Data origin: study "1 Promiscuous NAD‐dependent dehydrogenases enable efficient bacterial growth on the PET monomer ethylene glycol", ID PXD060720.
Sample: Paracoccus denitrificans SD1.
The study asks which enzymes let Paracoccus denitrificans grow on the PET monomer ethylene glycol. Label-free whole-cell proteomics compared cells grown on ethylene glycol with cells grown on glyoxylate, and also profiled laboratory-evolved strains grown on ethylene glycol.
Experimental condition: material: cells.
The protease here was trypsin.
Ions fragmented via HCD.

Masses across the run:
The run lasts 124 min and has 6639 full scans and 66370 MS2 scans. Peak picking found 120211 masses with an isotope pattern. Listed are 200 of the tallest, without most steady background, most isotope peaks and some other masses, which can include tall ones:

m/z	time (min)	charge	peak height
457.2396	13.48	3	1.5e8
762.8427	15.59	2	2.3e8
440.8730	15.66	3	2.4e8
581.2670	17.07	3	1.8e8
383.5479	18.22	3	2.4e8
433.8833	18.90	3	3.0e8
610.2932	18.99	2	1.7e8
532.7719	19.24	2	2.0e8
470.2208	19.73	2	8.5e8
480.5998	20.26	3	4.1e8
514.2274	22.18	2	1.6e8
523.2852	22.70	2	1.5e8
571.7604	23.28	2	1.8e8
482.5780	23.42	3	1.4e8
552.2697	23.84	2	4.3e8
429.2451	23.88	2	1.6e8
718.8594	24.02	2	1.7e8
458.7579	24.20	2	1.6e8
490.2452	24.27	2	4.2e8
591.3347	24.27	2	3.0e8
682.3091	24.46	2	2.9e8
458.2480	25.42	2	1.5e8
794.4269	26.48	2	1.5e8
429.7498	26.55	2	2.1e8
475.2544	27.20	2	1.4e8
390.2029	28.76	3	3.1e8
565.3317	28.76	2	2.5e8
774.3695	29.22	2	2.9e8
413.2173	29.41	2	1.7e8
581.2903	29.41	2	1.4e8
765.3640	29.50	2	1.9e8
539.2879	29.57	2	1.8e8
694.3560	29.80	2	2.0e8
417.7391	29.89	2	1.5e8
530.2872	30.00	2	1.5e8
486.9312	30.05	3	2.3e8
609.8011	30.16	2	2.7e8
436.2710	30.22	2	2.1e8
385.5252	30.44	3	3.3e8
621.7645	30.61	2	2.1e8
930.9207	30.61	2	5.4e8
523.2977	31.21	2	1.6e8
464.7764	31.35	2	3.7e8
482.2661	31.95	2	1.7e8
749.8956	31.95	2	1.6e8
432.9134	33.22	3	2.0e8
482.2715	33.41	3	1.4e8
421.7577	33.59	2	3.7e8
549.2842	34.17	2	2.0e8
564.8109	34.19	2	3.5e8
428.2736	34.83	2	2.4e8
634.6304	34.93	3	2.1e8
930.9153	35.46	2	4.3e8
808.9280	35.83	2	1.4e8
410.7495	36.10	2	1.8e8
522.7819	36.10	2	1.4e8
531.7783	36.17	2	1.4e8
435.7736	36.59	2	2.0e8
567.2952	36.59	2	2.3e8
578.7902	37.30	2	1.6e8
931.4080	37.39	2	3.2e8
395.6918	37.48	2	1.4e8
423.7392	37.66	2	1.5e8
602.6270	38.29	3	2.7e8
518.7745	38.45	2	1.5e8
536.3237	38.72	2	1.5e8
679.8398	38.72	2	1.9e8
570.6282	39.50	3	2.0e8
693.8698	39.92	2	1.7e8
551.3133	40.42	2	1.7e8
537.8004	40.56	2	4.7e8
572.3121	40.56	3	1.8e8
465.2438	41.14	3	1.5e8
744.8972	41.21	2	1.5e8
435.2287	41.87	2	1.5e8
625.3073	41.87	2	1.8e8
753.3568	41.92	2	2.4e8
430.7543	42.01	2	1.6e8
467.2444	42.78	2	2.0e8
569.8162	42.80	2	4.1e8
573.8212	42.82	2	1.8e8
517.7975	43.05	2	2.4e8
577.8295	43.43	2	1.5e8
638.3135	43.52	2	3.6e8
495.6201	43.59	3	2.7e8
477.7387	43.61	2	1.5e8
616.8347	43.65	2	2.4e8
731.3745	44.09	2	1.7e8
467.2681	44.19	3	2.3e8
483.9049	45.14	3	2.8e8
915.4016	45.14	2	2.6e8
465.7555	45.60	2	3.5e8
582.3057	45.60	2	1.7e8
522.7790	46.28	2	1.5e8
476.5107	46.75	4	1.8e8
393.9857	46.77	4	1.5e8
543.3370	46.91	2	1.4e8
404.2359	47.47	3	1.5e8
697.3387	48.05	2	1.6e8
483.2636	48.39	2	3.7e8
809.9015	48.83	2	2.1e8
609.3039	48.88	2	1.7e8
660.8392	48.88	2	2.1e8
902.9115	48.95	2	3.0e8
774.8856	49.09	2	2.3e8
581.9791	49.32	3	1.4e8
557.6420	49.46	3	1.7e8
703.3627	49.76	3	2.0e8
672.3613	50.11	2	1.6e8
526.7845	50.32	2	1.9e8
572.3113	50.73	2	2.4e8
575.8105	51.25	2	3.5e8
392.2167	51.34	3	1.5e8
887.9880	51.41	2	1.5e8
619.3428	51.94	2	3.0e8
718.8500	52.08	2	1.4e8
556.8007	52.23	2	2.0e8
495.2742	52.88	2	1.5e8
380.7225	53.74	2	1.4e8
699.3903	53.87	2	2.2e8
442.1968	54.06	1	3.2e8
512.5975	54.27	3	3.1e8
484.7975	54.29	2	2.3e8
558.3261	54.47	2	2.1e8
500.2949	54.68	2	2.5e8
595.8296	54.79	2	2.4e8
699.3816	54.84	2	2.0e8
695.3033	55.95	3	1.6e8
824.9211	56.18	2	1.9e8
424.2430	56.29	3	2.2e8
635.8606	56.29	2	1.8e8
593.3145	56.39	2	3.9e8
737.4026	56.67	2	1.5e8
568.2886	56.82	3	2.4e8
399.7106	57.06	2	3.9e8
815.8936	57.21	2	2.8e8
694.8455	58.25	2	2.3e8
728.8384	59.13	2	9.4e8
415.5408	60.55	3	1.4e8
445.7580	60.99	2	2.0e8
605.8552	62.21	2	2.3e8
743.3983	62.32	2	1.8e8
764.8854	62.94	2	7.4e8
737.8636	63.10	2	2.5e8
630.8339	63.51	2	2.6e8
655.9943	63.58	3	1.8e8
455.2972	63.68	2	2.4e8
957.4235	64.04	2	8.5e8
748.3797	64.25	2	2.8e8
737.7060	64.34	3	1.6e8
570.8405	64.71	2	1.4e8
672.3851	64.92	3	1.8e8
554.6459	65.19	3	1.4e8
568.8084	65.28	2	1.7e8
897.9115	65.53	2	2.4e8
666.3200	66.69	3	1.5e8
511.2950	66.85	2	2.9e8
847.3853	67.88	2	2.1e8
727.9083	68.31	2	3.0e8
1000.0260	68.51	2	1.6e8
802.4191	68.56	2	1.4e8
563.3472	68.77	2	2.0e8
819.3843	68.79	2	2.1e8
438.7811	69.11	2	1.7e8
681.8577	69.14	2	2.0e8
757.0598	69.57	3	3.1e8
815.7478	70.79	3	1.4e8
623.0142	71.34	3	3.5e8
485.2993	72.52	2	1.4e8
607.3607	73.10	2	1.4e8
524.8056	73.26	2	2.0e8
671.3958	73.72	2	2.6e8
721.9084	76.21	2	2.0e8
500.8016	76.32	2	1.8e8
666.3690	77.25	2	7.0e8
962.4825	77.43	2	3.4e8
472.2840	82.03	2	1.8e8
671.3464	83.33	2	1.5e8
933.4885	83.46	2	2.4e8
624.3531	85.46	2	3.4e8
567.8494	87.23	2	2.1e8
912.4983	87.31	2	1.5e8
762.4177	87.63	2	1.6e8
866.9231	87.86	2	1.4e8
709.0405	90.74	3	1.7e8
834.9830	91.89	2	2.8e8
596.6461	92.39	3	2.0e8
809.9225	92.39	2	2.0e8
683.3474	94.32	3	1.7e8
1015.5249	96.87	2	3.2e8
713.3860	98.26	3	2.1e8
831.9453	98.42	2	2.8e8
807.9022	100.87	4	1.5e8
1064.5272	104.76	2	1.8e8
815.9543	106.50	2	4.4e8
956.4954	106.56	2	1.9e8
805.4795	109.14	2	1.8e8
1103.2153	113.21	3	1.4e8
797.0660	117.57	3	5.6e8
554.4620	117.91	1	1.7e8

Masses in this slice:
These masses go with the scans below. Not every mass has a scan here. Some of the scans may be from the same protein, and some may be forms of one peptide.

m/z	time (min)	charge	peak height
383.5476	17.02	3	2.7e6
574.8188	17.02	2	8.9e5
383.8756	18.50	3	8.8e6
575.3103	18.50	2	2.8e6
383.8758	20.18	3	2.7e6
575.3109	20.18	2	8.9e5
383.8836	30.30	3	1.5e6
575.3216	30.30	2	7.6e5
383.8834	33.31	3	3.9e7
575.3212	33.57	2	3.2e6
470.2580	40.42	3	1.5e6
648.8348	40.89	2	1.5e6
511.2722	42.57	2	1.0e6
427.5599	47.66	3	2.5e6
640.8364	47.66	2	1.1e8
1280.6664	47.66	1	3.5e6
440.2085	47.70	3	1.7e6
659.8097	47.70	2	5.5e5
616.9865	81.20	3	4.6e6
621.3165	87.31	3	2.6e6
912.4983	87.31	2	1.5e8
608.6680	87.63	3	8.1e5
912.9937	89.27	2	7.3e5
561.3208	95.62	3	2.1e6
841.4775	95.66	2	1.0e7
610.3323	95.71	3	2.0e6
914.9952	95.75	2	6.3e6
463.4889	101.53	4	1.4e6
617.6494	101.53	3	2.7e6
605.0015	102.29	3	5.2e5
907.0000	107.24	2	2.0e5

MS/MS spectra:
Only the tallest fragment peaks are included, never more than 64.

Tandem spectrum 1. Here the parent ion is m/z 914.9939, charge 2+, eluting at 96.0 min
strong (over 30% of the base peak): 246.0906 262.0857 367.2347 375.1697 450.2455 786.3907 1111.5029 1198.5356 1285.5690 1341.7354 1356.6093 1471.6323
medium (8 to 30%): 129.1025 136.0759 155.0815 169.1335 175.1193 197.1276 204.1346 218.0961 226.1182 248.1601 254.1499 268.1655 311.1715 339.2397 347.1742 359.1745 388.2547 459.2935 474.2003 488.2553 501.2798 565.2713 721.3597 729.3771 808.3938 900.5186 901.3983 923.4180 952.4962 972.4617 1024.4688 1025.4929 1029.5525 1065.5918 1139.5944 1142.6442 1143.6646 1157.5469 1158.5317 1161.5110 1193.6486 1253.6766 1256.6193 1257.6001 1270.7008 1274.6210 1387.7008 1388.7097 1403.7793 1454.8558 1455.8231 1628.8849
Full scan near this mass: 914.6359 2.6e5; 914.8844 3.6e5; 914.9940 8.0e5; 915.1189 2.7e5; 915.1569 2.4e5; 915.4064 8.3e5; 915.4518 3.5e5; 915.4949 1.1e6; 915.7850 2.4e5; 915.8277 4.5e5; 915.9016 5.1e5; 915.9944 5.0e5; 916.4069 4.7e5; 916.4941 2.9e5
Fragment ions:
- 204.13: y2
- 388.25: y4
- 459.29: y5
- 900.52: y9
- 1029.55: y10
- 1142.64: y11
- 1270.70: y12
- 1341.74: y13
- 262.09: b2
- 375.17: b3
- 488.26: b4
- 1257.60: b11
- 129.10: y1-H2O
- 1253.68: y12-NH3
- 311.17: b3-CH4SO
- 347.17: a3
Hits:
1) M(+15.99)NLIAQLEAEQIAALGK (very high, 99%)
Protein: Large ribosomal subunit protein bL19 (rplS, A1B8V6)
Likely interfering peptide: MNIDASSSTDSGVDFGAR [z=2] - y1 175.12, b2 246.09, b3 359.17, y4 450.25, b4 474.20, y5 565.27, y7 721.36, y8 808.39, y9 923.42, y10 1024.47, y11 1111.50, y12 1198.54, y13 1285.57, y14 1356.61, y15 1471.63

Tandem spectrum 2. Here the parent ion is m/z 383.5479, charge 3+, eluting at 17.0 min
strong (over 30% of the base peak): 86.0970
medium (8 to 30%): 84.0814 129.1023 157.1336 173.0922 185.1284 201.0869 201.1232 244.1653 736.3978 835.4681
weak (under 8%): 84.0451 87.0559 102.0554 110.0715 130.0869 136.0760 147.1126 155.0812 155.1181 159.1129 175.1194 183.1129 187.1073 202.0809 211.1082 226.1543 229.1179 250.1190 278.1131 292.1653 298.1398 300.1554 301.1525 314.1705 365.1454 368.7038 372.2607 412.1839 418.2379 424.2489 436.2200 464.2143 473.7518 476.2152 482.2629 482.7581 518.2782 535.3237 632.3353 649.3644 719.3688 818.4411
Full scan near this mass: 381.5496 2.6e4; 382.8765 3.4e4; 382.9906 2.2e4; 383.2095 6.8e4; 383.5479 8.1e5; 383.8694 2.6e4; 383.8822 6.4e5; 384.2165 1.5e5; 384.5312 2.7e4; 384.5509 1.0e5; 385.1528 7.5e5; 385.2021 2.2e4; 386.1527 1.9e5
Fragment ions:
- 147.11: y1
- 244.17: y2
- 372.26: y3
- 535.32: y4
- 649.36: y5
- 736.40: y6
- 368.70: y6^2+
- 835.47: y7
- 418.24: y7^2+
- 482.76: y8^2+
- 518.28: y9^2+
- 185.13: b2
- 314.17: b3
- 129.10: y1-H2O
- 130.09: y1-NH3
- 226.15: y2-H2O
- 632.34: y5-NH3
- 719.37: y6-NH3
- 818.44: y7-NH3
- 473.75: y8-H2O^2+
- 482.26: b5-H2O
- 157.13: a2
- 159.11: int VS-CO
- 173.09: int AE-CO
- 187.11: int VS
- 201.09: int AE
- 201.12: int EV-CO
- 202.08: int SN
- 211.11: int EV-H2O
- 229.12: int EV
- 250.12: int NY-CO
- 278.11: int NY
- 292.17: int YK
- 300.16: int AEV
- 301.15: int VSN
- 365.15: int SNY
- 464.21: int VSNY
- 84.05: immonium E-H2O
- 84.08: immonium K-NH3
- 86.10: immonium L/I
- 87.06: immonium N
- 102.06: immonium E
- 136.08: immonium Y
Hits:
1) IAEVSNYKPK (very high, 99%)
Protein: Large ribosomal subunit protein bL19 (rplS, A1B8V6)

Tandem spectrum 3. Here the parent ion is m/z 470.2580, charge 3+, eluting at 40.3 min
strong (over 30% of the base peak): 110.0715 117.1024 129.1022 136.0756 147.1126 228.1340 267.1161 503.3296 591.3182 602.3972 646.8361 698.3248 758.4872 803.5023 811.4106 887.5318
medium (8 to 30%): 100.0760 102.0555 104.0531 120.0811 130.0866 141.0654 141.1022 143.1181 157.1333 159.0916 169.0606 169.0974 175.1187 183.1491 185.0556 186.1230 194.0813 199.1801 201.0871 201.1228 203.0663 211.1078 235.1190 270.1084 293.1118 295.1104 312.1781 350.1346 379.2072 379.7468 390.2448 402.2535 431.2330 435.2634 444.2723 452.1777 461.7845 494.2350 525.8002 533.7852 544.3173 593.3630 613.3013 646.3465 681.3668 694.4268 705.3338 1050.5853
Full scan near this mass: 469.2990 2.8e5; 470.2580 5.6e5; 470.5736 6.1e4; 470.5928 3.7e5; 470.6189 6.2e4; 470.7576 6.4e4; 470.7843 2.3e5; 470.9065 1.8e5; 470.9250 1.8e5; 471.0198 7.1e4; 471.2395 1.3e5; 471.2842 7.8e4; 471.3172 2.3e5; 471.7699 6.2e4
Fragment ions:
- 147.11: y1
- 390.24: y3
- 503.33: y4
- 602.40: y5
- 758.49: y7
- 379.75: y7^2+
- 887.53: y8
- 444.27: y8^2+
- 1050.59: y9
- 525.80: y9^2+
- 591.32: y10^2+
- 228.13: b2
- 129.10: y1-H2O
- 130.09: y1-NH3
- 435.26: y8-H2O^2+
- 646.35: y11-H2O^2+
- 646.84: y11-NH3^2+
- 211.11: b2-NH3
- 350.13: int YEG
- 102.06: immonium E
- 104.05: immonium M
- 136.08: immonium Y
Hits:
1) VQMYEGVVISRK (very high, 99%)
Protein: Large ribosomal subunit protein bL19 (rplS, A1B8V6)

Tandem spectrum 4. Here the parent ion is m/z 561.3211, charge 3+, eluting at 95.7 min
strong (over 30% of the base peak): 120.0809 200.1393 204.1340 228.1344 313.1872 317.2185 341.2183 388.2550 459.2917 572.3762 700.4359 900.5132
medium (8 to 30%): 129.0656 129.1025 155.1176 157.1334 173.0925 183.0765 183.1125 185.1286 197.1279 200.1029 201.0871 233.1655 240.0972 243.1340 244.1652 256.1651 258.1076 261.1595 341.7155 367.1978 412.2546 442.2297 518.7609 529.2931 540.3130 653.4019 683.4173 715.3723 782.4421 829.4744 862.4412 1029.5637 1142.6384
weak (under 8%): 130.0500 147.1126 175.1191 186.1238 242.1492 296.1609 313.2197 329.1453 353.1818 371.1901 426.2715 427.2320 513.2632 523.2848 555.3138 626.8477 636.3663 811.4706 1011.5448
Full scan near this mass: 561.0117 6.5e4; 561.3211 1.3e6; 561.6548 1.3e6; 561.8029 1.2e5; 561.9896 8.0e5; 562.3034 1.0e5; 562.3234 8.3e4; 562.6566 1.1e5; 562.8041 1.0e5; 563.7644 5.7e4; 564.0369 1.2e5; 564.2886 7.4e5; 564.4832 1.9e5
Relative to scan 1, this peptide measures about 147.03 Da lighter. Recurring here: that scan's y2, y4, y5, y9, y10 and y11. Moved by the same mass: scan 1's b3 to 228.13 (b2 here), b4 to 341.22 (b3 here).
Fragment ions:
- 147.11: y1
- 204.13: y2
- 317.22: y3
- 388.26: y4
- 459.29: y5
- 572.38: y6
- 700.44: y7
- 829.47: y8
- 900.51: y9
- 1029.56: y10
- 1142.64: y11
- 228.13: b2
- 341.22: b3
- 412.25: b4
- 540.31: b5
- 653.40: b6
- 782.44: b7
- 129.10: y1-H2O
- 186.12: y2-H2O
- 811.47: y8-H2O
- 1011.54: y10-H2O
- 626.85: y12-H2O^2+
- 523.28: b5-NH3
- 636.37: b6-NH3
- 200.14: a2
- 313.22: a3
- 555.31: precursor-H2O^3+
- 157.13: int IA-CO
- 173.09: int EA-CO
- 183.08: int EA-H2O
- 185.13: int IA
- 200.10: int AQ
- 201.09: int EA
- 240.10: int EQ-H2O
- 242.15: int QL
- 243.13: int LE
- 256.17: int IAA
- 258.11: int EQ
- 313.19: int IAQ
- 329.15: int AEQ
- 353.18: int QLE-H2O
- 371.19: int QLE
- 426.27: int LIAQ
- 442.23: int AQLE
Hits:
1) NLIAQLEAEQIAALGK (very high, 99%)
Protein: Large ribosomal subunit protein bL19 (rplS, A1B8V6)

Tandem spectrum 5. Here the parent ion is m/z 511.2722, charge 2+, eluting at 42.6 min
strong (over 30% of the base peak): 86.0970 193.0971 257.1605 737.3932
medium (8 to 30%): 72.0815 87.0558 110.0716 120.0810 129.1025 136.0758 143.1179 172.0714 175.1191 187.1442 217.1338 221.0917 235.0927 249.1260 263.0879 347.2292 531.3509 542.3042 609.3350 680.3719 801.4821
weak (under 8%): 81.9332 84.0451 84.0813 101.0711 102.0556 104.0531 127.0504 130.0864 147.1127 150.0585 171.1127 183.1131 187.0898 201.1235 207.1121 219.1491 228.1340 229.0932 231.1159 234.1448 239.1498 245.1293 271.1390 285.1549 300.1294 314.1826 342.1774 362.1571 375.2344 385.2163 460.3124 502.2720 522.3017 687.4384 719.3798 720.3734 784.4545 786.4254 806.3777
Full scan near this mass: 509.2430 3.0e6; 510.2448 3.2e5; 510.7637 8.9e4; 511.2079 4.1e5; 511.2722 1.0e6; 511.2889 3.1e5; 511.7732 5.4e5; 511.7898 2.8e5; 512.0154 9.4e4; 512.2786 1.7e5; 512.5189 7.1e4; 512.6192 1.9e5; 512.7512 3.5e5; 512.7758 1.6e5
Fragment ions:
- 175.12: y1
- 375.23: y3
- 522.30: y4
- 609.34: y5
- 680.37: y6
- 737.39: y7
- 172.07: b3
- 285.15: b4
- 342.18: b5
- 257.16: y2-NH3
- 719.38: y7-H2O
- 720.37: y7-NH3
- 87.06: a2
- 314.18: a5
- 502.27: precursor-H2O^2+
- 143.12: int GI-CO
- 171.11: int GI
- 183.11: int TV-H2O
- 201.12: int TV
- 228.13: int GGI
- 72.08: immonium V
- 86.10: immonium L/I
- 120.08: immonium F
Hits:
1) GGGIGASFTVR (very high, 99%)
Protein: Large ribosomal subunit protein bL19 (rplS, A1B8V6)

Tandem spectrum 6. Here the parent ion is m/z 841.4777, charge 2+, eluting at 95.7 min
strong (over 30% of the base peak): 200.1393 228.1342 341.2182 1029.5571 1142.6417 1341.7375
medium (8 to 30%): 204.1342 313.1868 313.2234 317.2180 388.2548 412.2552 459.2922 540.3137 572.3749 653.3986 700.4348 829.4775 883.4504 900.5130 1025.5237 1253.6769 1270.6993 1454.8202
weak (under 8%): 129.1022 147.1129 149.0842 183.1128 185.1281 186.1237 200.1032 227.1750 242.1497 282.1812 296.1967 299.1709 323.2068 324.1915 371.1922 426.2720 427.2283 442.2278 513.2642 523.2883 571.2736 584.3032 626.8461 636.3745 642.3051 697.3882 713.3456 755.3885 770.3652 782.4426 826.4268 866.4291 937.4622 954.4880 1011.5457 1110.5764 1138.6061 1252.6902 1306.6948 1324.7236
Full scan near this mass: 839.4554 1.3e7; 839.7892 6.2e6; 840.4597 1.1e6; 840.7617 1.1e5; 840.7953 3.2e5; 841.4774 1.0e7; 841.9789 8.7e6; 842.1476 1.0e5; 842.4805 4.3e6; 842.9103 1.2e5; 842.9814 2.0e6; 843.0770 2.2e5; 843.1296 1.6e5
The same neutral mass as scan 4, at another charge and at about the same time. Shared peaks include that scan's y4, y5, y6, y7, y8, y9, y10 and y11.
Fragment ions:
- 147.11: y1
- 204.13: y2
- 317.22: y3
- 388.25: y4
- 459.29: y5
- 572.37: y6
- 700.43: y7
- 829.48: y8
- 900.51: y9
- 1029.56: y10
- 1142.64: y11
- 1270.70: y12
- 1341.74: y13
- 1454.82: y14
- 228.13: b2
- 341.22: b3
- 412.26: b4
- 540.31: b5
- 653.40: b6
- 782.44: b7
- 1110.58: b10
- 129.10: y1-H2O
- 186.12: y2-H2O
- 1011.55: y10-H2O
- 1252.69: y12-H2O
- 1253.68: y12-NH3
- 626.85: y12-H2O^2+
- 323.21: b3-H2O
- 324.19: b3-NH3
- 523.29: b5-NH3
- 636.37: b6-NH3
- 200.14: a2
- 313.22: a3
- 185.13: int IA
- 200.10: int AQ
- 227.18: int LI
- 242.15: int QL
- 313.19: int IAQ
- 371.19: int QLE
- 426.27: int LIAQ
- 442.23: int AQLE
Hits:
1) NLIAQLEAEQIAALGK (very high, 99%)
Protein: Large ribosomal subunit protein bL19 (rplS, A1B8V6)

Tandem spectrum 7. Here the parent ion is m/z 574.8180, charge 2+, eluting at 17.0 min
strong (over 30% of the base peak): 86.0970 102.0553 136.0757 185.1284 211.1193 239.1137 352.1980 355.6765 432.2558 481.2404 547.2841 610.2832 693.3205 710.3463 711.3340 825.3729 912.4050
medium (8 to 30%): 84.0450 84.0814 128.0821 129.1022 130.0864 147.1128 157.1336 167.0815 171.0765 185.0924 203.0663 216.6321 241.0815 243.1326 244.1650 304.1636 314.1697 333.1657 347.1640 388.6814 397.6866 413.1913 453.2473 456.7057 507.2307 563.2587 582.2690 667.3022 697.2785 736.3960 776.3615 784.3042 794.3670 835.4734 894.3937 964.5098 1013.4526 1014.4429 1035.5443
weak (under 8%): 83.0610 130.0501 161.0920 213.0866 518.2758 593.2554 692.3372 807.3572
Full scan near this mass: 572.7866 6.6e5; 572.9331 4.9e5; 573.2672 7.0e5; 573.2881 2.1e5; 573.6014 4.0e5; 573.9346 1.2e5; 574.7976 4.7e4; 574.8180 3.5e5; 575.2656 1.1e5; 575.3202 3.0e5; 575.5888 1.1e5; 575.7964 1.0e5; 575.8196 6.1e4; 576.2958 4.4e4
Same neutral mass as scan 2, at another charge and at about the same time. Recurring here: that scan's b2, b3, y1, y2, y6, y7 and y9^2+.
Fragment ions:
- 147.11: y1
- 244.17: y2
- 736.40: y6
- 835.47: y7
- 964.51: y8
- 1035.54: y9
- 518.28: y9^2+
- 185.13: b2
- 314.17: b3
- 129.10: y1-H2O
- 130.09: y1-NH3
- 157.13: a2
- 84.05: immonium E-H2O
- 84.08: immonium K-NH3
- 86.10: immonium L/I
- 102.06: immonium E
- 136.08: immonium Y
Hits:
1) IAEVSNYKPK (very high, 99%)
Protein: Large ribosomal subunit protein bL19 (rplS, A1B8V6)

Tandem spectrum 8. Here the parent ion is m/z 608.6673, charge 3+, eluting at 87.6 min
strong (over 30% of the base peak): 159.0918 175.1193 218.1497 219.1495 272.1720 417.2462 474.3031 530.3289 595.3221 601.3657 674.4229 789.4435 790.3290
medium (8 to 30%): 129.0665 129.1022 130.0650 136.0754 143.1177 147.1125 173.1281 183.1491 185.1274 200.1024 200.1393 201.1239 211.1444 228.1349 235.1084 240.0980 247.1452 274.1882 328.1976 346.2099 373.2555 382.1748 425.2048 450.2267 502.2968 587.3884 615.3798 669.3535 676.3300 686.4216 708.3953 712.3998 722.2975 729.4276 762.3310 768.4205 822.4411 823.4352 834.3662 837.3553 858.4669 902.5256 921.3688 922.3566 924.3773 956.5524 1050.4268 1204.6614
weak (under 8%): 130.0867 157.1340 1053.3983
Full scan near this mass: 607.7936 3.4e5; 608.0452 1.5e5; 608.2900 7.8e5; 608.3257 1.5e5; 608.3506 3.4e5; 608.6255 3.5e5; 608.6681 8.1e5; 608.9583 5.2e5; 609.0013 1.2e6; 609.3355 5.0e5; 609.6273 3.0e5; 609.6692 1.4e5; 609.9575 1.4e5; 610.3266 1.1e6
Fragment ions:
- 175.12: y1
- 274.19: y2
- 373.26: y3
- 474.30: y4
- 587.39: y5
- 674.42: y6
- 789.44: y7
- 902.53: y8
- 1204.66: y11
- 247.15: b2
- 219.15: a2
- 676.33: int PLYSTN
- 136.08: immonium Y
Hits:
1) VFPLYSTNIDSITVVR (very high, 99%)
Protein: Large ribosomal subunit protein bL19 (rplS, A1B8V6)

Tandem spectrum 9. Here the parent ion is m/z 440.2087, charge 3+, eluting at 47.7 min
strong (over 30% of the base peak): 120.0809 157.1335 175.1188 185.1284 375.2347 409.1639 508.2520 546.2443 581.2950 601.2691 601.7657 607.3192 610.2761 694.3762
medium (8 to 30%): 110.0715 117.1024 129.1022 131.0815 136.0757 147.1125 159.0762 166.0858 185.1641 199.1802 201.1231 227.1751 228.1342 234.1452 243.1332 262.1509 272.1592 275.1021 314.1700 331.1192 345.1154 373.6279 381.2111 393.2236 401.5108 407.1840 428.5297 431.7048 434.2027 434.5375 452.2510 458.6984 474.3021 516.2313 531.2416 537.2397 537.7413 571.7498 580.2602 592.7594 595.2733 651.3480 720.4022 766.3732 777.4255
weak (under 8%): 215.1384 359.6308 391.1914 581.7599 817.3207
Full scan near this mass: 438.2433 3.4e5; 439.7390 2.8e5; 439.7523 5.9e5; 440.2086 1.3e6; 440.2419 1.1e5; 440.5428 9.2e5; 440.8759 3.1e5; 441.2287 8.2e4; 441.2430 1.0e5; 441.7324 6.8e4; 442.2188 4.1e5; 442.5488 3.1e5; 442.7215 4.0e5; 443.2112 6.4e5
Fragment ions:
- 175.12: y1
- 262.15: y2
- 375.23: y3
- 474.30: y4
- 546.24: y9^2+
- 610.28: y10^2+
- 407.18: y10^3+
- 228.13: b2
- 537.24: y9-H2O^2+
- 601.27: y10-H2O^2+
- 601.77: y10-NH3^2+
- 434.20: precursor-H2O^3+
- 434.54: precursor-NH3^3+
- 136.08: immonium Y
- 537.74: y9-H2O^2+ 13C
Hits:
1) VQMYEGVVISR + a calcium ion in place of two protons (+37.947 Da) (site open) (high, 90%)
Protein: Large ribosomal subunit protein bL19 (rplS, A1B8V6)

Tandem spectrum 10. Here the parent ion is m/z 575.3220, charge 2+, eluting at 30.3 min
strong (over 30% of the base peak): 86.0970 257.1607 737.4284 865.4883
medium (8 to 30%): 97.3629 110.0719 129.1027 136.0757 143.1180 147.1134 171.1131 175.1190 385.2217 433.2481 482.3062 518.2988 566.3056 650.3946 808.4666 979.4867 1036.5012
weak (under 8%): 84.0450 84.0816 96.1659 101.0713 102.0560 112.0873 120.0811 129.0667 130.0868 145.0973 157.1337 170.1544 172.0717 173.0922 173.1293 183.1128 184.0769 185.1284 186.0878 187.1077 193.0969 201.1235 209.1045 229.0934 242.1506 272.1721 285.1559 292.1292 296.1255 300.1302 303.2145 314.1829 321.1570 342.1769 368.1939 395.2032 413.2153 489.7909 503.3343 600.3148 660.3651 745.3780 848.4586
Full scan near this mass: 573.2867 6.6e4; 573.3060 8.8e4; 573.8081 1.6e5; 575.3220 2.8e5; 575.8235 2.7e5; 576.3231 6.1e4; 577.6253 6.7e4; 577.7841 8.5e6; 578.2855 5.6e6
Compared with scan 5, this peptide measures about 128.10 Da heavier. Shared peaks include that scan's b3, b4 and b5. Shifted by that mass: that scan's y1 to 303.21 (y2 here), y3 to 503.33 (y4 here), y4 to 650.39 (y5 here), y5 to 737.43 (y6 here), y6 to 808.47 (y7 here).
Fragment ions:
- 147.11: y1
- 303.21: y2
- 503.33: y4
- 650.39: y5
- 737.43: y6
- 808.47: y7
- 865.49: y8
- 433.25: y8^2+
- 489.79: y9^2+
- 518.30: y10^2+
- 172.07: b3
- 285.16: b4
- 342.18: b5
- 413.22: b6
- 129.10: y1-H2O
- 130.09: y1-NH3
- 848.46: y8-NH3
- 395.20: b6-H2O
- 257.16: a4
- 314.18: a5
- 385.22: a6
- 101.07: int GA-CO
- 129.07: int GA
- 143.12: int GI-CO
- 171.11: int GI
- 173.13: int TV-CO
- 183.11: int TV-H2O
- 201.12: int TV
- 242.15: int IGA
- 84.08: immonium K-NH3
- 86.10: immonium L/I
- 112.09: immonium R-NH3
- 120.08: immonium F
Hits:
1) GGGIGASFTVRK (very high, 99%)
Protein: Large ribosomal subunit protein bL19 (rplS, A1B8V6)

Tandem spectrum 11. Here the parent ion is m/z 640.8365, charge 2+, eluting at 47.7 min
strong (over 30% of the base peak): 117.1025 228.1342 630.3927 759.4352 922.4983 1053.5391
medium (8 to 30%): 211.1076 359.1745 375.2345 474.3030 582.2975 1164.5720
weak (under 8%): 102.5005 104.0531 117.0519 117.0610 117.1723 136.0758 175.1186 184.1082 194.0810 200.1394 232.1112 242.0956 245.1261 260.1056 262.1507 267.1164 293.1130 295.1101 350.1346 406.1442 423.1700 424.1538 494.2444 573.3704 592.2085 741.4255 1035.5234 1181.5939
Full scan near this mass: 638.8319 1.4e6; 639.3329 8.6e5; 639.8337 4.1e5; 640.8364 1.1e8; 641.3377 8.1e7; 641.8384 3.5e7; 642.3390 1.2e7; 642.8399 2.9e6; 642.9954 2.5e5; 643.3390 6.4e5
Compared with scan 9, the neutral mass is about 37.95 Da lighter. The peaks in common include scan 9's b2, y1, y2, y3 and y4.
Fragment ions:
- 175.12: y1
- 262.15: y2
- 375.23: y3
- 474.30: y4
- 573.37: y5
- 630.39: y6
- 759.44: y7
- 922.50: y8
- 1053.54: y9
- 1181.59: y10
- 228.13: b2
- 359.17: b3
- 245.13: y2-NH3
- 741.43: y7-H2O
- 1035.52: y9-H2O
- 1164.57: y10-NH3
- 582.30: y10-H2O^2+
- 211.11: b2-NH3
- 200.14: a2
- 232.11: int QM-CO
- 260.11: int QM
- 267.12: int MY-CO
- 293.11: int YE
- 295.11: int MY
- 350.13: int YEG
- 406.14: int MYE-H2O
- 423.17: int QMY
- 424.15: int MYE
- 104.05: immonium M
- 136.08: immonium Y
Hits:
1) VQMYEGVVISR (very high, 99%)
Protein: Large ribosomal subunit protein bL19 (rplS, A1B8V6)

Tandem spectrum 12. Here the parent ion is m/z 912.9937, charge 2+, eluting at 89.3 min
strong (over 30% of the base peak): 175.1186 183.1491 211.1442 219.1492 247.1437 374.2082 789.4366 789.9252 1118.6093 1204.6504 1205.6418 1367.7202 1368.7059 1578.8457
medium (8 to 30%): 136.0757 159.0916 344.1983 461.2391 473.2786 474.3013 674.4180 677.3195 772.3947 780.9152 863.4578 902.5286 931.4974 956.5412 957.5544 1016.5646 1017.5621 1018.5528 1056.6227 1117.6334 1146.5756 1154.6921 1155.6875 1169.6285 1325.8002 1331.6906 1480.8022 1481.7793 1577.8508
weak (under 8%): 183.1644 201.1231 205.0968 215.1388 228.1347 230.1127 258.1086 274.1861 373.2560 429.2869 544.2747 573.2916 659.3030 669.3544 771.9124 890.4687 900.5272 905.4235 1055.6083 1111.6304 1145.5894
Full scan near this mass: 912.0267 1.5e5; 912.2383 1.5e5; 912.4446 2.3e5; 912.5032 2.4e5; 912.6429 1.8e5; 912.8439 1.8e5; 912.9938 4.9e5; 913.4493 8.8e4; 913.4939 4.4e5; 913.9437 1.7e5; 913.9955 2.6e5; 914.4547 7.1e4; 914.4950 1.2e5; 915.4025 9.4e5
Compared with scan 8, this peptide measures about 0.99 Da heavier. Shared peaks include that scan's b2, y1, y2, y3, y4, y6, y7 and y8. Shifted by that mass: scan 8's y11 to 1205.64.
Fragment ions:
- 175.12: y1
- 274.19: y2
- 373.26: y3
- 474.30: y4
- 674.42: y6
- 789.44: y7
- 902.53: y8
- 1017.56: y9
- 1118.61: y10
- 1205.64: y11
- 1368.71: y12
- 1481.78: y13
- 1578.85: y14
- 789.93: y14^2+
- 863.46: y15^2+
- 247.14: b2
- 344.20: b3
- 780.92: y14-H2O^2+
- 905.42: b8-H2O
- 219.15: a2
- 183.15: int PL-CO
- 201.12: int SI
- 211.14: int PL
- 215.14: int IT
- 374.21: int PLY
- 461.24: int PLYS
- 677.32: int PLYSTN(+0.98)
- 136.08: immonium Y
Hits:
1) VFPLYSTN(+0.98)IDSITVVR (very high, 98%)
Protein: Large ribosomal subunit protein bL19 (rplS, A1B8V6)

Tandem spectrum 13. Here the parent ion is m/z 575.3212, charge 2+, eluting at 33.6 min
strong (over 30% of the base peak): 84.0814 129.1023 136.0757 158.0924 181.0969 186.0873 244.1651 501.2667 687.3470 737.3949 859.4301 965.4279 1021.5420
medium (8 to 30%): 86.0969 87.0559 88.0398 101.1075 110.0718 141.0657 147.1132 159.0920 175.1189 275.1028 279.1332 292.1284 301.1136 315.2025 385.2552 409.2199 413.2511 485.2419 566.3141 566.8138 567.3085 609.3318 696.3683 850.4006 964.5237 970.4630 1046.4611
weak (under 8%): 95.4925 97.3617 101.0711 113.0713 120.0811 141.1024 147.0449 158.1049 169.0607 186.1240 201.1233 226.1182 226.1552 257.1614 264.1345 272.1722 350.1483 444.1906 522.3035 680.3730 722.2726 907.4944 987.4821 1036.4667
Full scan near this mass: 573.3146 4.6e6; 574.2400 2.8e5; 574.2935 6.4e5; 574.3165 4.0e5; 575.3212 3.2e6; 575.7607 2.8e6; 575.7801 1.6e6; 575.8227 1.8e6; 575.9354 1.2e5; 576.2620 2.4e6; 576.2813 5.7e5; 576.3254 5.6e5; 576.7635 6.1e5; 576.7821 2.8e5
Compared with scan 5, the neutral mass is about 128.10 Da heavier. Shared peaks include scan 5's y1, y4, y5, y6 and y7. Moved by the same mass: scan 5's b4 to 413.25 (b5 here).
Fragment ions:
- 175.12: y1
- 522.30: y4
- 609.33: y5
- 680.37: y6
- 737.39: y7
- 907.49: y9
- 964.52: y10
- 1021.54: y11
- 186.12: b2
- 413.25: b5
- 158.09: y1-NH3
- 257.16: y2-NH3
- 226.12: b3-NH3
- 859.43: b10-NH3
- 101.11: a1
- 385.26: a5
- 566.31: precursor-H2O^2+
- 566.81: precursor-NH3^2+
- 84.08: immonium K-NH3
- 86.10: immonium L/I
- 120.08: immonium F
Hits:
1) KGGGIGASFTVR (very high, 99%)
Protein: Large ribosomal subunit protein bL19 (rplS, A1B8V6)
Likely interfering peptide: NADYWGEAPK [z=2] - y1 147.11, b2 186.09, y2 244.17, b3 301.11, y3 315.20, y5 501.27, y6 687.35, y9 1036.47

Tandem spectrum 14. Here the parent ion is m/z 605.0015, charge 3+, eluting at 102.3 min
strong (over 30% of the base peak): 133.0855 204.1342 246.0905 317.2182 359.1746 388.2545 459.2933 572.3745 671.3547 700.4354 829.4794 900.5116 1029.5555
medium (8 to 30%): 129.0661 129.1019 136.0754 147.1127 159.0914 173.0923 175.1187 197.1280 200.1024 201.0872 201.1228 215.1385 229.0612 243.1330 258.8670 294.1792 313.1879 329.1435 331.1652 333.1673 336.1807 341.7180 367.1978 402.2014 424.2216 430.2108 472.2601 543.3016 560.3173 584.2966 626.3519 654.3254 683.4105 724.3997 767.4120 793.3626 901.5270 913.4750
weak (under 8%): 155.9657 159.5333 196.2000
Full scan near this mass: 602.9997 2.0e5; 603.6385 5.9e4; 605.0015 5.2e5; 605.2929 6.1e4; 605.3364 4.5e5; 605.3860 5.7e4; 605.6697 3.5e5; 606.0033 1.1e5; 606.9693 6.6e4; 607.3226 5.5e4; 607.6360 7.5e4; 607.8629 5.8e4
Against scan 1, the neutral mass is about 15.99 Da lighter. The peaks in common include that scan's y2, y4, y5, y9 and y10. Moved by the same mass: scan 1's b2 to 246.09, b3 to 359.17, b4 to 472.26.
Fragment ions:
- 147.11: y1
- 204.13: y2
- 317.22: y3
- 388.25: y4
- 459.29: y5
- 572.37: y6
- 700.44: y7
- 829.48: y8
- 900.51: y9
- 1029.56: y10
- 246.09: b2
- 359.17: b3
- 472.26: b4
- 543.30: b5
- 671.35: b6
- 913.48: b8
- 129.10: y1-H2O
- 683.41: y7-NH3
- 229.06: b2-NH3
- 654.33: b6-NH3
- 767.41: b7-NH3
- 173.09: int EA-CO
- 200.10: int AQ
- 201.09: int EA
- 215.14: int LE-CO
- 243.13: int LE
- 313.19: int IAQ
- 329.14: int AEQ
Hits:
1) MNLIAQLEAEQIAALGK (very high, 99%)
Protein: Large ribosomal subunit protein bL19 (rplS, A1B8V6)

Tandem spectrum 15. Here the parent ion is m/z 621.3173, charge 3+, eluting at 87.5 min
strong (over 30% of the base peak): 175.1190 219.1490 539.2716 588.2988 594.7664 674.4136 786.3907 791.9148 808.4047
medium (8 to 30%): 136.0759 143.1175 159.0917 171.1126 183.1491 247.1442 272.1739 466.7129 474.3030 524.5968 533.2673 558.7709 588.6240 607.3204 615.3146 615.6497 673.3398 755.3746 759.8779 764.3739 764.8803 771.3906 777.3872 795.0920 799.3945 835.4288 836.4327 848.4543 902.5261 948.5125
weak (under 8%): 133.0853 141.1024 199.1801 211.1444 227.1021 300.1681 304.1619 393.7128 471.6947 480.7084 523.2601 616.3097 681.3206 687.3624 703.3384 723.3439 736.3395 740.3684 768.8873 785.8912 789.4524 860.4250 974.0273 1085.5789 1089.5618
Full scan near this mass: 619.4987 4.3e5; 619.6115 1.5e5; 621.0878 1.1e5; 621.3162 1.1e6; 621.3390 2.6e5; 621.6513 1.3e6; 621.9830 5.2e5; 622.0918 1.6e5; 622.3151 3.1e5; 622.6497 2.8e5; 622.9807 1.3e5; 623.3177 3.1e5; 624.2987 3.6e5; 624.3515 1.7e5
Fragment ions: no ion series assigned
Hits: not identified

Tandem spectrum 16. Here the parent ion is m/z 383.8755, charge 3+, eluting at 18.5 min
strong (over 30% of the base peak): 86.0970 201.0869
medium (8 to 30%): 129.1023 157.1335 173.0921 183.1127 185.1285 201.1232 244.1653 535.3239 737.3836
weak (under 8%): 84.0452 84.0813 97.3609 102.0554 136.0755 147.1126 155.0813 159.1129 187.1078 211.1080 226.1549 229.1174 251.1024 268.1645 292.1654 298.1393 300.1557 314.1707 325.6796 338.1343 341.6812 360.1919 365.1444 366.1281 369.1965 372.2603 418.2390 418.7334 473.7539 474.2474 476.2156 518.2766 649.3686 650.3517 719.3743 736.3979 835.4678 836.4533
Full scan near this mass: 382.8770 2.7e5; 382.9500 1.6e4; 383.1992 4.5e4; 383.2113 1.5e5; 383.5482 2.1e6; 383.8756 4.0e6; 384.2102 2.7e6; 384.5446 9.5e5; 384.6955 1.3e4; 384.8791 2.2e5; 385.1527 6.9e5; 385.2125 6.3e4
Against scan 2, the neutral mass is about 0.98 Da heavier. Shared peaks include scan 2's b2, b3, y1, y2, y3 and y4. Shifted by that mass, divided by the ion's charge: that scan's y5 to 650.35, y6 to 737.38, y6^2+ to 369.20, y7 to 836.45, y7^2+ to 418.73.
Fragment ions:
- 147.11: y1
- 244.17: y2
- 372.26: y3
- 535.32: y4
- 268.16: y4^2+
- 650.35: y5
- 325.68: y5^2+
- 737.38: y6
- 369.20: y6^2+
- 836.45: y7
- 418.73: y7^2+
- 185.13: b2
- 314.17: b3
- 129.10: y1-H2O
- 226.15: y2-H2O
- 719.37: y6-H2O
- 360.19: y6-H2O^2+
- 474.25: y8-H2O^2+
- 157.13: a2
- 159.11: int VS-CO
- 173.09: int AE-CO
- 187.11: int VS
- 201.09: int AE
- 201.12: int EV-CO
- 211.11: int EV-H2O
- 229.12: int EV
- 292.17: int YK
- 300.16: int AEV
- 366.13: int SN(+0.98)Y
- 84.05: immonium E-H2O
- 84.08: immonium K-NH3
- 86.10: immonium L/I
- 102.06: immonium E
- 136.08: immonium Y
Hits:
1) IAEVSN(+0.98)YKPK (very high, 99%)
Protein: Large ribosomal subunit protein bL19 (rplS, A1B8V6)

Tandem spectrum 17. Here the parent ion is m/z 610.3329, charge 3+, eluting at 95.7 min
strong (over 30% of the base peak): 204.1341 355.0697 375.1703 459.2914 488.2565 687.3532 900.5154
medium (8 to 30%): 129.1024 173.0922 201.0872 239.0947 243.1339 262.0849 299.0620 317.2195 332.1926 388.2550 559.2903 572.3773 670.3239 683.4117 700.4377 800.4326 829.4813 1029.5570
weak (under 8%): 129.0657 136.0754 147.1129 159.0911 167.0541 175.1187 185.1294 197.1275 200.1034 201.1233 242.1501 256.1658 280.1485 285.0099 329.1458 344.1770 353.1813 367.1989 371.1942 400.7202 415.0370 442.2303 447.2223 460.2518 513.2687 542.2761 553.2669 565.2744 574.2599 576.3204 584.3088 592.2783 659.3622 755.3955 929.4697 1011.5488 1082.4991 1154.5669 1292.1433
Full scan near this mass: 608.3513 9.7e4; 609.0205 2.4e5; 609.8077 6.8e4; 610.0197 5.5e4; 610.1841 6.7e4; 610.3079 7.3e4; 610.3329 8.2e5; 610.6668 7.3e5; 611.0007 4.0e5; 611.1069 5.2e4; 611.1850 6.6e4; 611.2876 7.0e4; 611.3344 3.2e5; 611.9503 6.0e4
The same neutral mass as scan 1, in a different charge state and at about the same time. Recurring here: scan 1's b2, b3, b4, y2, y4, y5, y9 and y10.
Fragment ions:
- 147.11: y1
- 204.13: y2
- 317.22: y3
- 388.26: y4
- 459.29: y5
- 572.38: y6
- 700.44: y7
- 829.48: y8
- 900.52: y9
- 1029.56: y10
- 262.08: b2
- 375.17: b3
- 488.26: b4
- 559.29: b5
- 687.35: b6
- 800.43: b7
- 929.47: b8
- 129.10: y1-H2O
- 683.41: y7-NH3
- 1011.55: y10-H2O
- 670.32: b6-NH3
- 173.09: int EA-CO
- 185.13: int IA
- 200.10: int AQ
- 201.09: int EA
- 242.15: int QL
- 243.13: int LE
- 256.17: int IAA
- 329.15: int AEQ
- 353.18: int QLE-H2O
- 371.19: int QLE
- 442.23: int AQLE
Hits:
1) M(+15.99)NLIAQLEAEQIAALGK (very high, 99%)
Protein: Large ribosomal subunit protein bL19 (rplS, A1B8V6)

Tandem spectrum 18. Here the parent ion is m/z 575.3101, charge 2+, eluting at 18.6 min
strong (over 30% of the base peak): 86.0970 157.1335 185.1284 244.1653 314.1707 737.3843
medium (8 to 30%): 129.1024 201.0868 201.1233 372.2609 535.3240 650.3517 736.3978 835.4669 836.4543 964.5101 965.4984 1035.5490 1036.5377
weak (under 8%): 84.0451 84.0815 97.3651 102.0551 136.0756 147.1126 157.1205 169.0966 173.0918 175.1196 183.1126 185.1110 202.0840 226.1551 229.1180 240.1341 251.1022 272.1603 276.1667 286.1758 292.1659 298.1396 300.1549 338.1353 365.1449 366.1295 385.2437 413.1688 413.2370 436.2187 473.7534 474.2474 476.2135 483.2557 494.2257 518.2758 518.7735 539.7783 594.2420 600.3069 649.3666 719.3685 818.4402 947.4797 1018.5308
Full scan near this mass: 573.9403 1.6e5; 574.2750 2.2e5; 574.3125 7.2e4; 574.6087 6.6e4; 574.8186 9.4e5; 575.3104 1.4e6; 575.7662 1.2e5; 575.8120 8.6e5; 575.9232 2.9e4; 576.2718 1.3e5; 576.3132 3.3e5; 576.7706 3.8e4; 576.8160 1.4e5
Same neutral mass as scan 16, in a different charge state and at about the same time. The peaks in common include that scan's b3, y1, y2, y3, y4, y5, y6 and y7.
Fragment ions:
- 147.11: y1
- 244.17: y2
- 372.26: y3
- 535.32: y4
- 650.35: y5
- 737.38: y6
- 836.45: y7
- 965.50: y8
- 483.26: y8^2+
- 1036.54: y9
- 518.77: y9^2+
- 185.13: b2
- 314.17: b3
- 413.24: b4
- 129.10: y1-H2O
- 226.16: y2-H2O
- 719.37: y6-H2O
- 818.44: y7-H2O
- 947.48: y8-H2O
- 474.25: y8-H2O^2+
- 1018.53: y9-H2O
- 157.13: a2
- 286.18: a3
- 385.24: a4
- 173.09: int AE-CO
- 201.09: int AE
- 201.12: int EV-CO
- 229.12: int EV
- 292.17: int YK
- 300.15: int AEV
- 366.13: int SN(+0.98)Y
- 494.23: int SN(+0.98)YK
- 84.05: immonium E-H2O
- 84.08: immonium K-NH3
- 86.10: immonium L/I
- 102.06: immonium E
- 136.08: immonium Y
Hits:
1) IAEVSN(+0.98)YKPK (very high, 99%)
Protein: Large ribosomal subunit protein bL19 (rplS, A1B8V6)

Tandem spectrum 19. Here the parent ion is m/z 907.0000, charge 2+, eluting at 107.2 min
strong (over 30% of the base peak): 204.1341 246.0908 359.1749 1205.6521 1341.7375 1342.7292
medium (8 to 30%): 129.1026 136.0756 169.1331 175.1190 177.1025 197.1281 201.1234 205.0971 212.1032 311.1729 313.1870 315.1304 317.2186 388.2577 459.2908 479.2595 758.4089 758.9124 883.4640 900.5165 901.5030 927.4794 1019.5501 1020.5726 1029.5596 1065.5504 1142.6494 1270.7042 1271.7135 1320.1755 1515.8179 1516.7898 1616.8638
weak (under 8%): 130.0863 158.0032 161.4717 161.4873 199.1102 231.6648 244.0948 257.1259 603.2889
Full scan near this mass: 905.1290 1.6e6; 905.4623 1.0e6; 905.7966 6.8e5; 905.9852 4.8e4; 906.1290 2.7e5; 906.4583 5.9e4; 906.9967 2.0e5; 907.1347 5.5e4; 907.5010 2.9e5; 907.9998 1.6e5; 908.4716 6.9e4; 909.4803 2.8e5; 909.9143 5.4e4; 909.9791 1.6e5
The same neutral mass as scan 14, at another charge, but 5 min later. Shared peaks include scan 14's b2, b3, y2, y3, y4, y5, y9 and y10.
Fragment ions:
- 204.13: y2
- 317.22: y3
- 388.26: y4
- 459.29: y5
- 900.52: y9
- 1029.56: y10
- 1142.65: y11
- 1270.70: y12
- 1341.74: y13
- 246.09: b2
- 359.17: b3
- 129.10: y1-H2O
- 130.09: y1-NH3
- 313.19: int IAQ
- 1271.71: y12 13C
- 1342.73: y13 13C
Hits:
1) MNLIAQLEAEQIAALGK (very high, 99%)
Protein: Large ribosomal subunit protein bL19 (rplS, A1B8V6)

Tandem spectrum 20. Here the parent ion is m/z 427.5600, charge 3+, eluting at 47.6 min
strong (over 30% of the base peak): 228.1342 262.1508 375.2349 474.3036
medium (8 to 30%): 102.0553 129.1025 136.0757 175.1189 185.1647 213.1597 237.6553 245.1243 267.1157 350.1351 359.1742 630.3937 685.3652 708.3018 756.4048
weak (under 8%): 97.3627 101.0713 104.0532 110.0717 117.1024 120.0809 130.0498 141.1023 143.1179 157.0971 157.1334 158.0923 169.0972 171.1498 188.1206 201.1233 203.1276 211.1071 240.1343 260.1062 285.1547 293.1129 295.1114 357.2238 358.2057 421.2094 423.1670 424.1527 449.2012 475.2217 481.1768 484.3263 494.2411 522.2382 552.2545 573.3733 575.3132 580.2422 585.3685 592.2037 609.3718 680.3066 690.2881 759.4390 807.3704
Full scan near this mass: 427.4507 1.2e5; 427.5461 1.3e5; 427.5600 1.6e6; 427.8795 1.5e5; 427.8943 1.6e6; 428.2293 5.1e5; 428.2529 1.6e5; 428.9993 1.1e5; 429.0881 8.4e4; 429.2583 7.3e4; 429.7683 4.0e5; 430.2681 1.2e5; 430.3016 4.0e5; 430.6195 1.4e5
Same neutral mass as scan 11, at another charge and at about the same time. Recurring here: that scan's b3, y1, y2, y3, y4, y5, y6 and y7.
Fragment ions:
- 175.12: y1
- 262.15: y2
- 375.23: y3
- 188.12: y3^2+
- 474.30: y4
- 237.66: y4^2+
- 573.37: y5
- 630.39: y6
- 759.44: y7
- 228.13: b2
- 359.17: b3
- 522.24: b4
- 708.30: b6
- 807.37: b7
- 158.09: y1-NH3
- 245.12: y2-NH3
- 357.22: y3-H2O
- 358.21: y3-NH3
- 211.11: b2-NH3
- 690.29: b6-H2O
- 494.24: a4
- 680.31: a6
- 129.10: int GV-CO
- 157.10: int GV
- 185.16: int VI-CO
- 201.12: int IS
- 213.16: int VI
- 260.11: int QM
- 267.12: int MY-CO
- 293.11: int YE
- 295.11: int MY
- 350.14: int YEG
- 423.17: int QMY
- 424.15: int MYE
- 449.20: int YEGV
- 481.18: int MYEG
- 101.07: immonium Q
- 102.06: immonium E
- 104.05: immonium M
- 136.08: immonium Y
Hits:
1) VQMYEGVVISR (very high, 99%)
Protein: Large ribosomal subunit protein bL19 (rplS, A1B8V6)

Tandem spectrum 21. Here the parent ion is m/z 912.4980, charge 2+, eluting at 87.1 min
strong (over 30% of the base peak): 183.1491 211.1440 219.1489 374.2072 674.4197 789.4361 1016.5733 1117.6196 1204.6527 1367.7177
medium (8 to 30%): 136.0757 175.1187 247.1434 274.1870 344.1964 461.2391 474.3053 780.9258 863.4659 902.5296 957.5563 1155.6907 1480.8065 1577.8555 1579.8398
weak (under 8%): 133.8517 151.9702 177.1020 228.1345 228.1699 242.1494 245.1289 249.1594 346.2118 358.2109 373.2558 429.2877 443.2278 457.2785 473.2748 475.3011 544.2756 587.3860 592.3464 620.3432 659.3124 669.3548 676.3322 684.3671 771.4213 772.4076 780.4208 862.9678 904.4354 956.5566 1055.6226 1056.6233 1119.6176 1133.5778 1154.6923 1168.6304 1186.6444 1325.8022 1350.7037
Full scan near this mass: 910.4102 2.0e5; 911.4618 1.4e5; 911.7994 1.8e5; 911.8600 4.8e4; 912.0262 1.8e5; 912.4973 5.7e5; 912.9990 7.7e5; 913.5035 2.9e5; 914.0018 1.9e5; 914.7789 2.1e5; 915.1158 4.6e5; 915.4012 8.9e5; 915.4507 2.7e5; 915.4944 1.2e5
Same neutral mass as scan 8, at another charge. Recurring here: scan 8's y1, y2, y3, y4, y5, y6, y8 and y11.
Fragment ions:
- 175.12: y1
- 274.19: y2
- 373.26: y3
- 474.31: y4
- 587.39: y5
- 674.42: y6
- 902.53: y8
- 1016.57: y9
- 1117.62: y10
- 1204.65: y11
- 1367.72: y12
- 684.37: y12^2+
- 1480.81: y13
- 1577.86: y14
- 862.97: y15^2+
- 247.14: b2
- 344.20: b3
- 457.28: b4
- 620.34: b5
- 1350.70: b12
- 1186.64: y11-H2O
- 780.42: y14-H2O^2+
- 219.15: a2
- 429.29: a4
- 592.35: a5
- 183.15: int PL-CO
- 211.14: int PL
- 228.13: int NI
- 245.13: int FP
- 358.21: int FPL
- 374.21: int PLY
- 461.24: int PLYS
- 676.33: int PLYSTN
- 136.08: immonium Y
- 780.93: y14-H2O^2+ 13C
- 863.47: y15^2+ 13C
Hits:
1) VFPLYSTNIDSITVVR (very high, 99%)
Protein: Large ribosomal subunit protein bL19 (rplS, A1B8V6)

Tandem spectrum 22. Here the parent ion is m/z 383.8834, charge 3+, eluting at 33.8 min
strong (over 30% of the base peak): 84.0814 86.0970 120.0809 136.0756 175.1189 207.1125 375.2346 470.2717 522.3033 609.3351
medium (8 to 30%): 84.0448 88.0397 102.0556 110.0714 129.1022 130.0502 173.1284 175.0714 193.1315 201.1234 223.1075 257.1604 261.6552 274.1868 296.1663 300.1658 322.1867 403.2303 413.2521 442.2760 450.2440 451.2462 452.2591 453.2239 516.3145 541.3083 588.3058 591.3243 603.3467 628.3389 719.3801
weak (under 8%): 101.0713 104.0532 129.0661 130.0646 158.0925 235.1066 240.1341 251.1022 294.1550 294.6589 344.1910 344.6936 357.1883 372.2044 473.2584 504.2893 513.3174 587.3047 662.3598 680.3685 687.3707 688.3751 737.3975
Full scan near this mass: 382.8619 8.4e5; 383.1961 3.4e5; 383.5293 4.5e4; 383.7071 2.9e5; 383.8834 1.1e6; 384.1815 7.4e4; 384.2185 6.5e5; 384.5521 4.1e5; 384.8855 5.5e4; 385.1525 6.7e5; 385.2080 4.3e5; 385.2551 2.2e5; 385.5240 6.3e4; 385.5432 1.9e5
The same neutral mass as scan 13, in a different charge state and at about the same time. Recurring here: scan 13's b5, y1, y4, y5, y6 and y7.
Fragment ions:
- 175.12: y1
- 274.19: y2
- 375.23: y3
- 522.30: y4
- 261.66: y4^2+
- 609.34: y5
- 680.37: y6
- 737.40: y7
- 300.17: b4
- 413.25: b5
- 470.27: b6
- 541.31: b7
- 628.34: b8
- 158.09: y1-NH3
- 257.16: y2-NH3
- 504.29: y4-H2O
- 591.32: y5-H2O
- 296.17: y5-H2O^2+
- 662.36: y6-H2O
- 719.38: y7-H2O
- 452.26: b6-H2O
- 442.28: a6
- 513.32: a7
- 101.07: int GA-CO
- 129.07: int GA
- 173.13: int TV-CO
- 201.12: int TV
- 207.11: int SF-CO
- 235.11: int SF
- 84.08: immonium K-NH3
- 86.10: immonium L/I
- 120.08: immonium F
Hits:
1) KGGGIGASFTVR (very high, 99%)
Protein: Large ribosomal subunit protein bL19 (rplS, A1B8V6)

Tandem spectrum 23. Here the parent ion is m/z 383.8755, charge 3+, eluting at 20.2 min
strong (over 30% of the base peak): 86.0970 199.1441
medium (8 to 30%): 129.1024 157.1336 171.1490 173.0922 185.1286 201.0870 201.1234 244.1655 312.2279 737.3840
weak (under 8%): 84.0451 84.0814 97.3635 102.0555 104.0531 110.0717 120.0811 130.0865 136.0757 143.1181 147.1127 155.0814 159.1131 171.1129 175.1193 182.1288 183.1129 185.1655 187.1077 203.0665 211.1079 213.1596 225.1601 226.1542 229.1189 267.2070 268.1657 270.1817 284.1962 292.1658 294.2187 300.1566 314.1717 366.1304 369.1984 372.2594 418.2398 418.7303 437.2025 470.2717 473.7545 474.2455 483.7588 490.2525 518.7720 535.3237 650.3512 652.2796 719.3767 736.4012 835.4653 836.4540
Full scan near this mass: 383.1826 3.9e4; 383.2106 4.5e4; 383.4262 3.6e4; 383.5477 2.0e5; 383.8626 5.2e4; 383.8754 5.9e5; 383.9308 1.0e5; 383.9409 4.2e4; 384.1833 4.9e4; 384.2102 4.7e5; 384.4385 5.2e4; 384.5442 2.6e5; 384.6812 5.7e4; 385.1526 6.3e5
Same precursor as scan 16, but 2 min later. Recurring here: scan 16's y3, y4, y4^2+, y5, y6, y6^2+, y7 and y7^2+.
Fragment ions:
- 147.11: y1
- 244.17: y2
- 372.26: y3
- 535.32: y4
- 268.17: y4^2+
- 650.35: y5
- 737.38: y6
- 369.20: y6^2+
- 836.45: y7
- 418.73: y7^2+
- 518.77: y9^2+
- 185.13: b2
- 314.17: b3
- 129.10: y1-H2O
- 130.09: y1-NH3
- 226.15: y2-H2O
- 719.38: y6-H2O
- 474.25: y8-H2O^2+
- 157.13: a2
- 159.11: int VS-CO
- 173.09: int AE-CO
- 187.11: int VS
- 201.09: int AE
- 201.12: int EV-CO
- 203.07: int SN(+0.98)
- 211.11: int EV-H2O
- 229.12: int EV
- 292.17: int YK
- 300.16: int AEV
- 366.13: int SN(+0.98)Y
- 84.05: immonium E-H2O
- 84.08: immonium K-NH3
- 86.10: immonium L/I
- 102.06: immonium E
- 136.08: immonium Y
Hits:
1) IAEVSN(+0.98)YKPK (very high, 99%)
Protein: Large ribosomal subunit protein bL19 (rplS, A1B8V6)

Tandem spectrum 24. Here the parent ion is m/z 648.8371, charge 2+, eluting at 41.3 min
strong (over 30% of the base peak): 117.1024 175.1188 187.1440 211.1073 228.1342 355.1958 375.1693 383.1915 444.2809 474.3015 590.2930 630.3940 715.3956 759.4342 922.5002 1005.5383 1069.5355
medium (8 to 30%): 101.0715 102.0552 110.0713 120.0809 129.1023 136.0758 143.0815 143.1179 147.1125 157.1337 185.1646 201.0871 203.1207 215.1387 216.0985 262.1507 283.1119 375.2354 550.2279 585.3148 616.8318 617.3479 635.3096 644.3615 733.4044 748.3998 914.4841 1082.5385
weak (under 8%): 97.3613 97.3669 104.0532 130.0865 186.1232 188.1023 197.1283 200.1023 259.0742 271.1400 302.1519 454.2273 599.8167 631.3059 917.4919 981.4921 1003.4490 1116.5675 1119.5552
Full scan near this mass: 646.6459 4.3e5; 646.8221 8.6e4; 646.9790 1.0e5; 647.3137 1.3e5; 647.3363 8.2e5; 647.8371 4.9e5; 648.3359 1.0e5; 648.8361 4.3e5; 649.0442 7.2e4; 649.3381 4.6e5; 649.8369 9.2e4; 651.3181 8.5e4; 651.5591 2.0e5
Against scan 11, the neutral mass is about 16.00 Da heavier. Recurring here: scan 11's b2, y1, y2, y3, y4, y6, y7 and y8. Shifted by that mass: scan 11's b3 to 375.17, y9 to 1069.54.
Fragment ions:
- 175.12: y1
- 262.15: y2
- 375.24: y3
- 474.30: y4
- 630.39: y6
- 759.43: y7
- 922.50: y8
- 1069.54: y9
- 228.13: b2
- 375.17: b3
- 1005.54: y9-CH4SO
- 590.29: y10-H2O^2+
- 211.11: b2-NH3
- 616.83: precursor-CH4SO^2+
- 101.07: immonium Q
- 102.06: immonium E
- 104.05: immonium M
- 136.08: immonium Y
Hits:
1) VQM(+15.99)YEGVVISR (very high, 99%)
Protein: Large ribosomal subunit protein bL19 (rplS, A1B8V6)

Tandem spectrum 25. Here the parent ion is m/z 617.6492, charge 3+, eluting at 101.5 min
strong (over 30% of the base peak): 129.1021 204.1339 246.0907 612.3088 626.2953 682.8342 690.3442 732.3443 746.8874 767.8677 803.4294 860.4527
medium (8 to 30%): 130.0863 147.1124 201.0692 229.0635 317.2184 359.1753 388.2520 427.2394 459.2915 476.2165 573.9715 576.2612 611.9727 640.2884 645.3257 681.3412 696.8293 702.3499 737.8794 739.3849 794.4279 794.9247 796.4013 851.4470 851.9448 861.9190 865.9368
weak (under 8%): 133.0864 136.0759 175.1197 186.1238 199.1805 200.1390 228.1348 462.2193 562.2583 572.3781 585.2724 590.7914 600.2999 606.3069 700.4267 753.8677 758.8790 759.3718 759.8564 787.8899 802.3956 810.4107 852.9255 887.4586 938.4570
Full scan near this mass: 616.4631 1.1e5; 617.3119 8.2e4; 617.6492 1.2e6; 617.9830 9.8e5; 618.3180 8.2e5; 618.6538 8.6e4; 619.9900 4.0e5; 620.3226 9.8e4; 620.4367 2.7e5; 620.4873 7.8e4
Relative to scan 19, this peptide measures about 37.94 Da heavier. Recurring here: that scan's b2, b3, y2, y3, y4 and y5. Shifted by that mass: scan 19's y9 to 938.46.
Fragment ions:
- 147.11: y1
- 204.13: y2
- 317.22: y3
- 388.25: y4
- 459.29: y5
- 572.38: y6
- 700.43: y7
- 938.46: y9
- 590.79: y11^2+
- 690.34: y13^2+
- 746.89: y14^2+
- 803.43: y15^2+
- 860.45: y16^2+
- 573.97: y16^3+
- 246.09: b2
- 359.18: b3
- 129.10: y1-H2O
- 130.09: y1-NH3
- 186.12: y2-H2O
- 681.34: y13-H2O^2+
- 737.88: y14-H2O^2+
- 794.43: y15-H2O^2+
- 794.92: y15-NH3^2+
- 851.45: y16-H2O^2+
- 851.94: y16-NH3^2+
- 229.06: b2-NH3
- 611.97: precursor-NH3^3+
- 200.14: int NL-CO
- 228.13: int NL
- 612.31: precursor-NH3^3+ 13C
Hits:
1) MNLIAQLEAEQIAALGK with a calcium ion in place of two protons (+37.947 Da); the site is not settled (high, 90%)
Protein: Large ribosomal subunit protein bL19 (rplS, A1B8V6)

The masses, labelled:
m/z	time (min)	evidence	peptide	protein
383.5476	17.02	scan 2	IAEVSNYKPK	rplS
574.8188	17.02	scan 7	IAEVSNYKPK	rplS
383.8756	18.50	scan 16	IAEVSN(+0.98)YKPK	rplS
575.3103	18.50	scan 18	IAEVSN(+0.98)YKPK	rplS
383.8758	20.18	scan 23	IAEVSN(+0.98)YKPK	rplS
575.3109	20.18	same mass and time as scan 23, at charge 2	IAEVSN(+0.98)YKPK	rplS
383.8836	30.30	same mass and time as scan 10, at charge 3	GGGIGASFTVRK	rplS
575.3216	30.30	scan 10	GGGIGASFTVRK	rplS
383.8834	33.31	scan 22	KGGGIGASFTVR	rplS
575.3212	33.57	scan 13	KGGGIGASFTVR	rplS
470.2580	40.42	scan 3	VQMYEGVVISRK	rplS
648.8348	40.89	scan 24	VQM(+15.99)YEGVVISR	rplS
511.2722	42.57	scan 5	GGGIGASFTVR	rplS
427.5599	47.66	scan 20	VQMYEGVVISR	rplS
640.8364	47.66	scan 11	VQMYEGVVISR	rplS
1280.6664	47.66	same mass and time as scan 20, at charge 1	VQMYEGVVISR	rplS
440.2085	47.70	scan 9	VQMYEGVVISR with a calcium ion in place of two protons (+37.947 Da) (unlocalised)	rplS
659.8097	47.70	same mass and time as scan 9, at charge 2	VQMYEGVVISR + a calcium ion in place of two protons (+37.947 Da) (site open)	rplS
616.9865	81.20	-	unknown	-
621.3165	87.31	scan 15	unknown	-
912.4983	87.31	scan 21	VFPLYSTNIDSITVVR	rplS
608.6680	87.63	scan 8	VFPLYSTNIDSITVVR	rplS
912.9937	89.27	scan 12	VFPLYSTN(+0.98)IDSITVVR	rplS
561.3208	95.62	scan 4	NLIAQLEAEQIAALGK	rplS
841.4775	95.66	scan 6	NLIAQLEAEQIAALGK	rplS
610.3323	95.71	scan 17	M(+15.99)NLIAQLEAEQIAALGK	rplS
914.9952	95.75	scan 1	M(+15.99)NLIAQLEAEQIAALGK	rplS
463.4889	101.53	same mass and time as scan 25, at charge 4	MNLIAQLEAEQIAALGK + a calcium ion in place of two protons (+37.947 Da) (site open)	rplS
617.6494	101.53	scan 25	MNLIAQLEAEQIAALGK and a calcium ion in place of two protons (+37.947 Da), position not fixed by the fragments	rplS
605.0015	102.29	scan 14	MNLIAQLEAEQIAALGK	rplS
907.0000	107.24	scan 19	MNLIAQLEAEQIAALGK	rplS

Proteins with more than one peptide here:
- Scans 1, 2, 3, 4, 5, 6, 7, 8, 9, 10, 11, 12, 13, 14, 16, 17, 18, 19, 20, 21, 22, 23, 24 and 25: 9 peptides of Large ribosomal subunit protein bL19 (rplS, A1B8V6). These scans cover residues 1-17, 42-65, 75-90 and 112-121 of its 126 residues.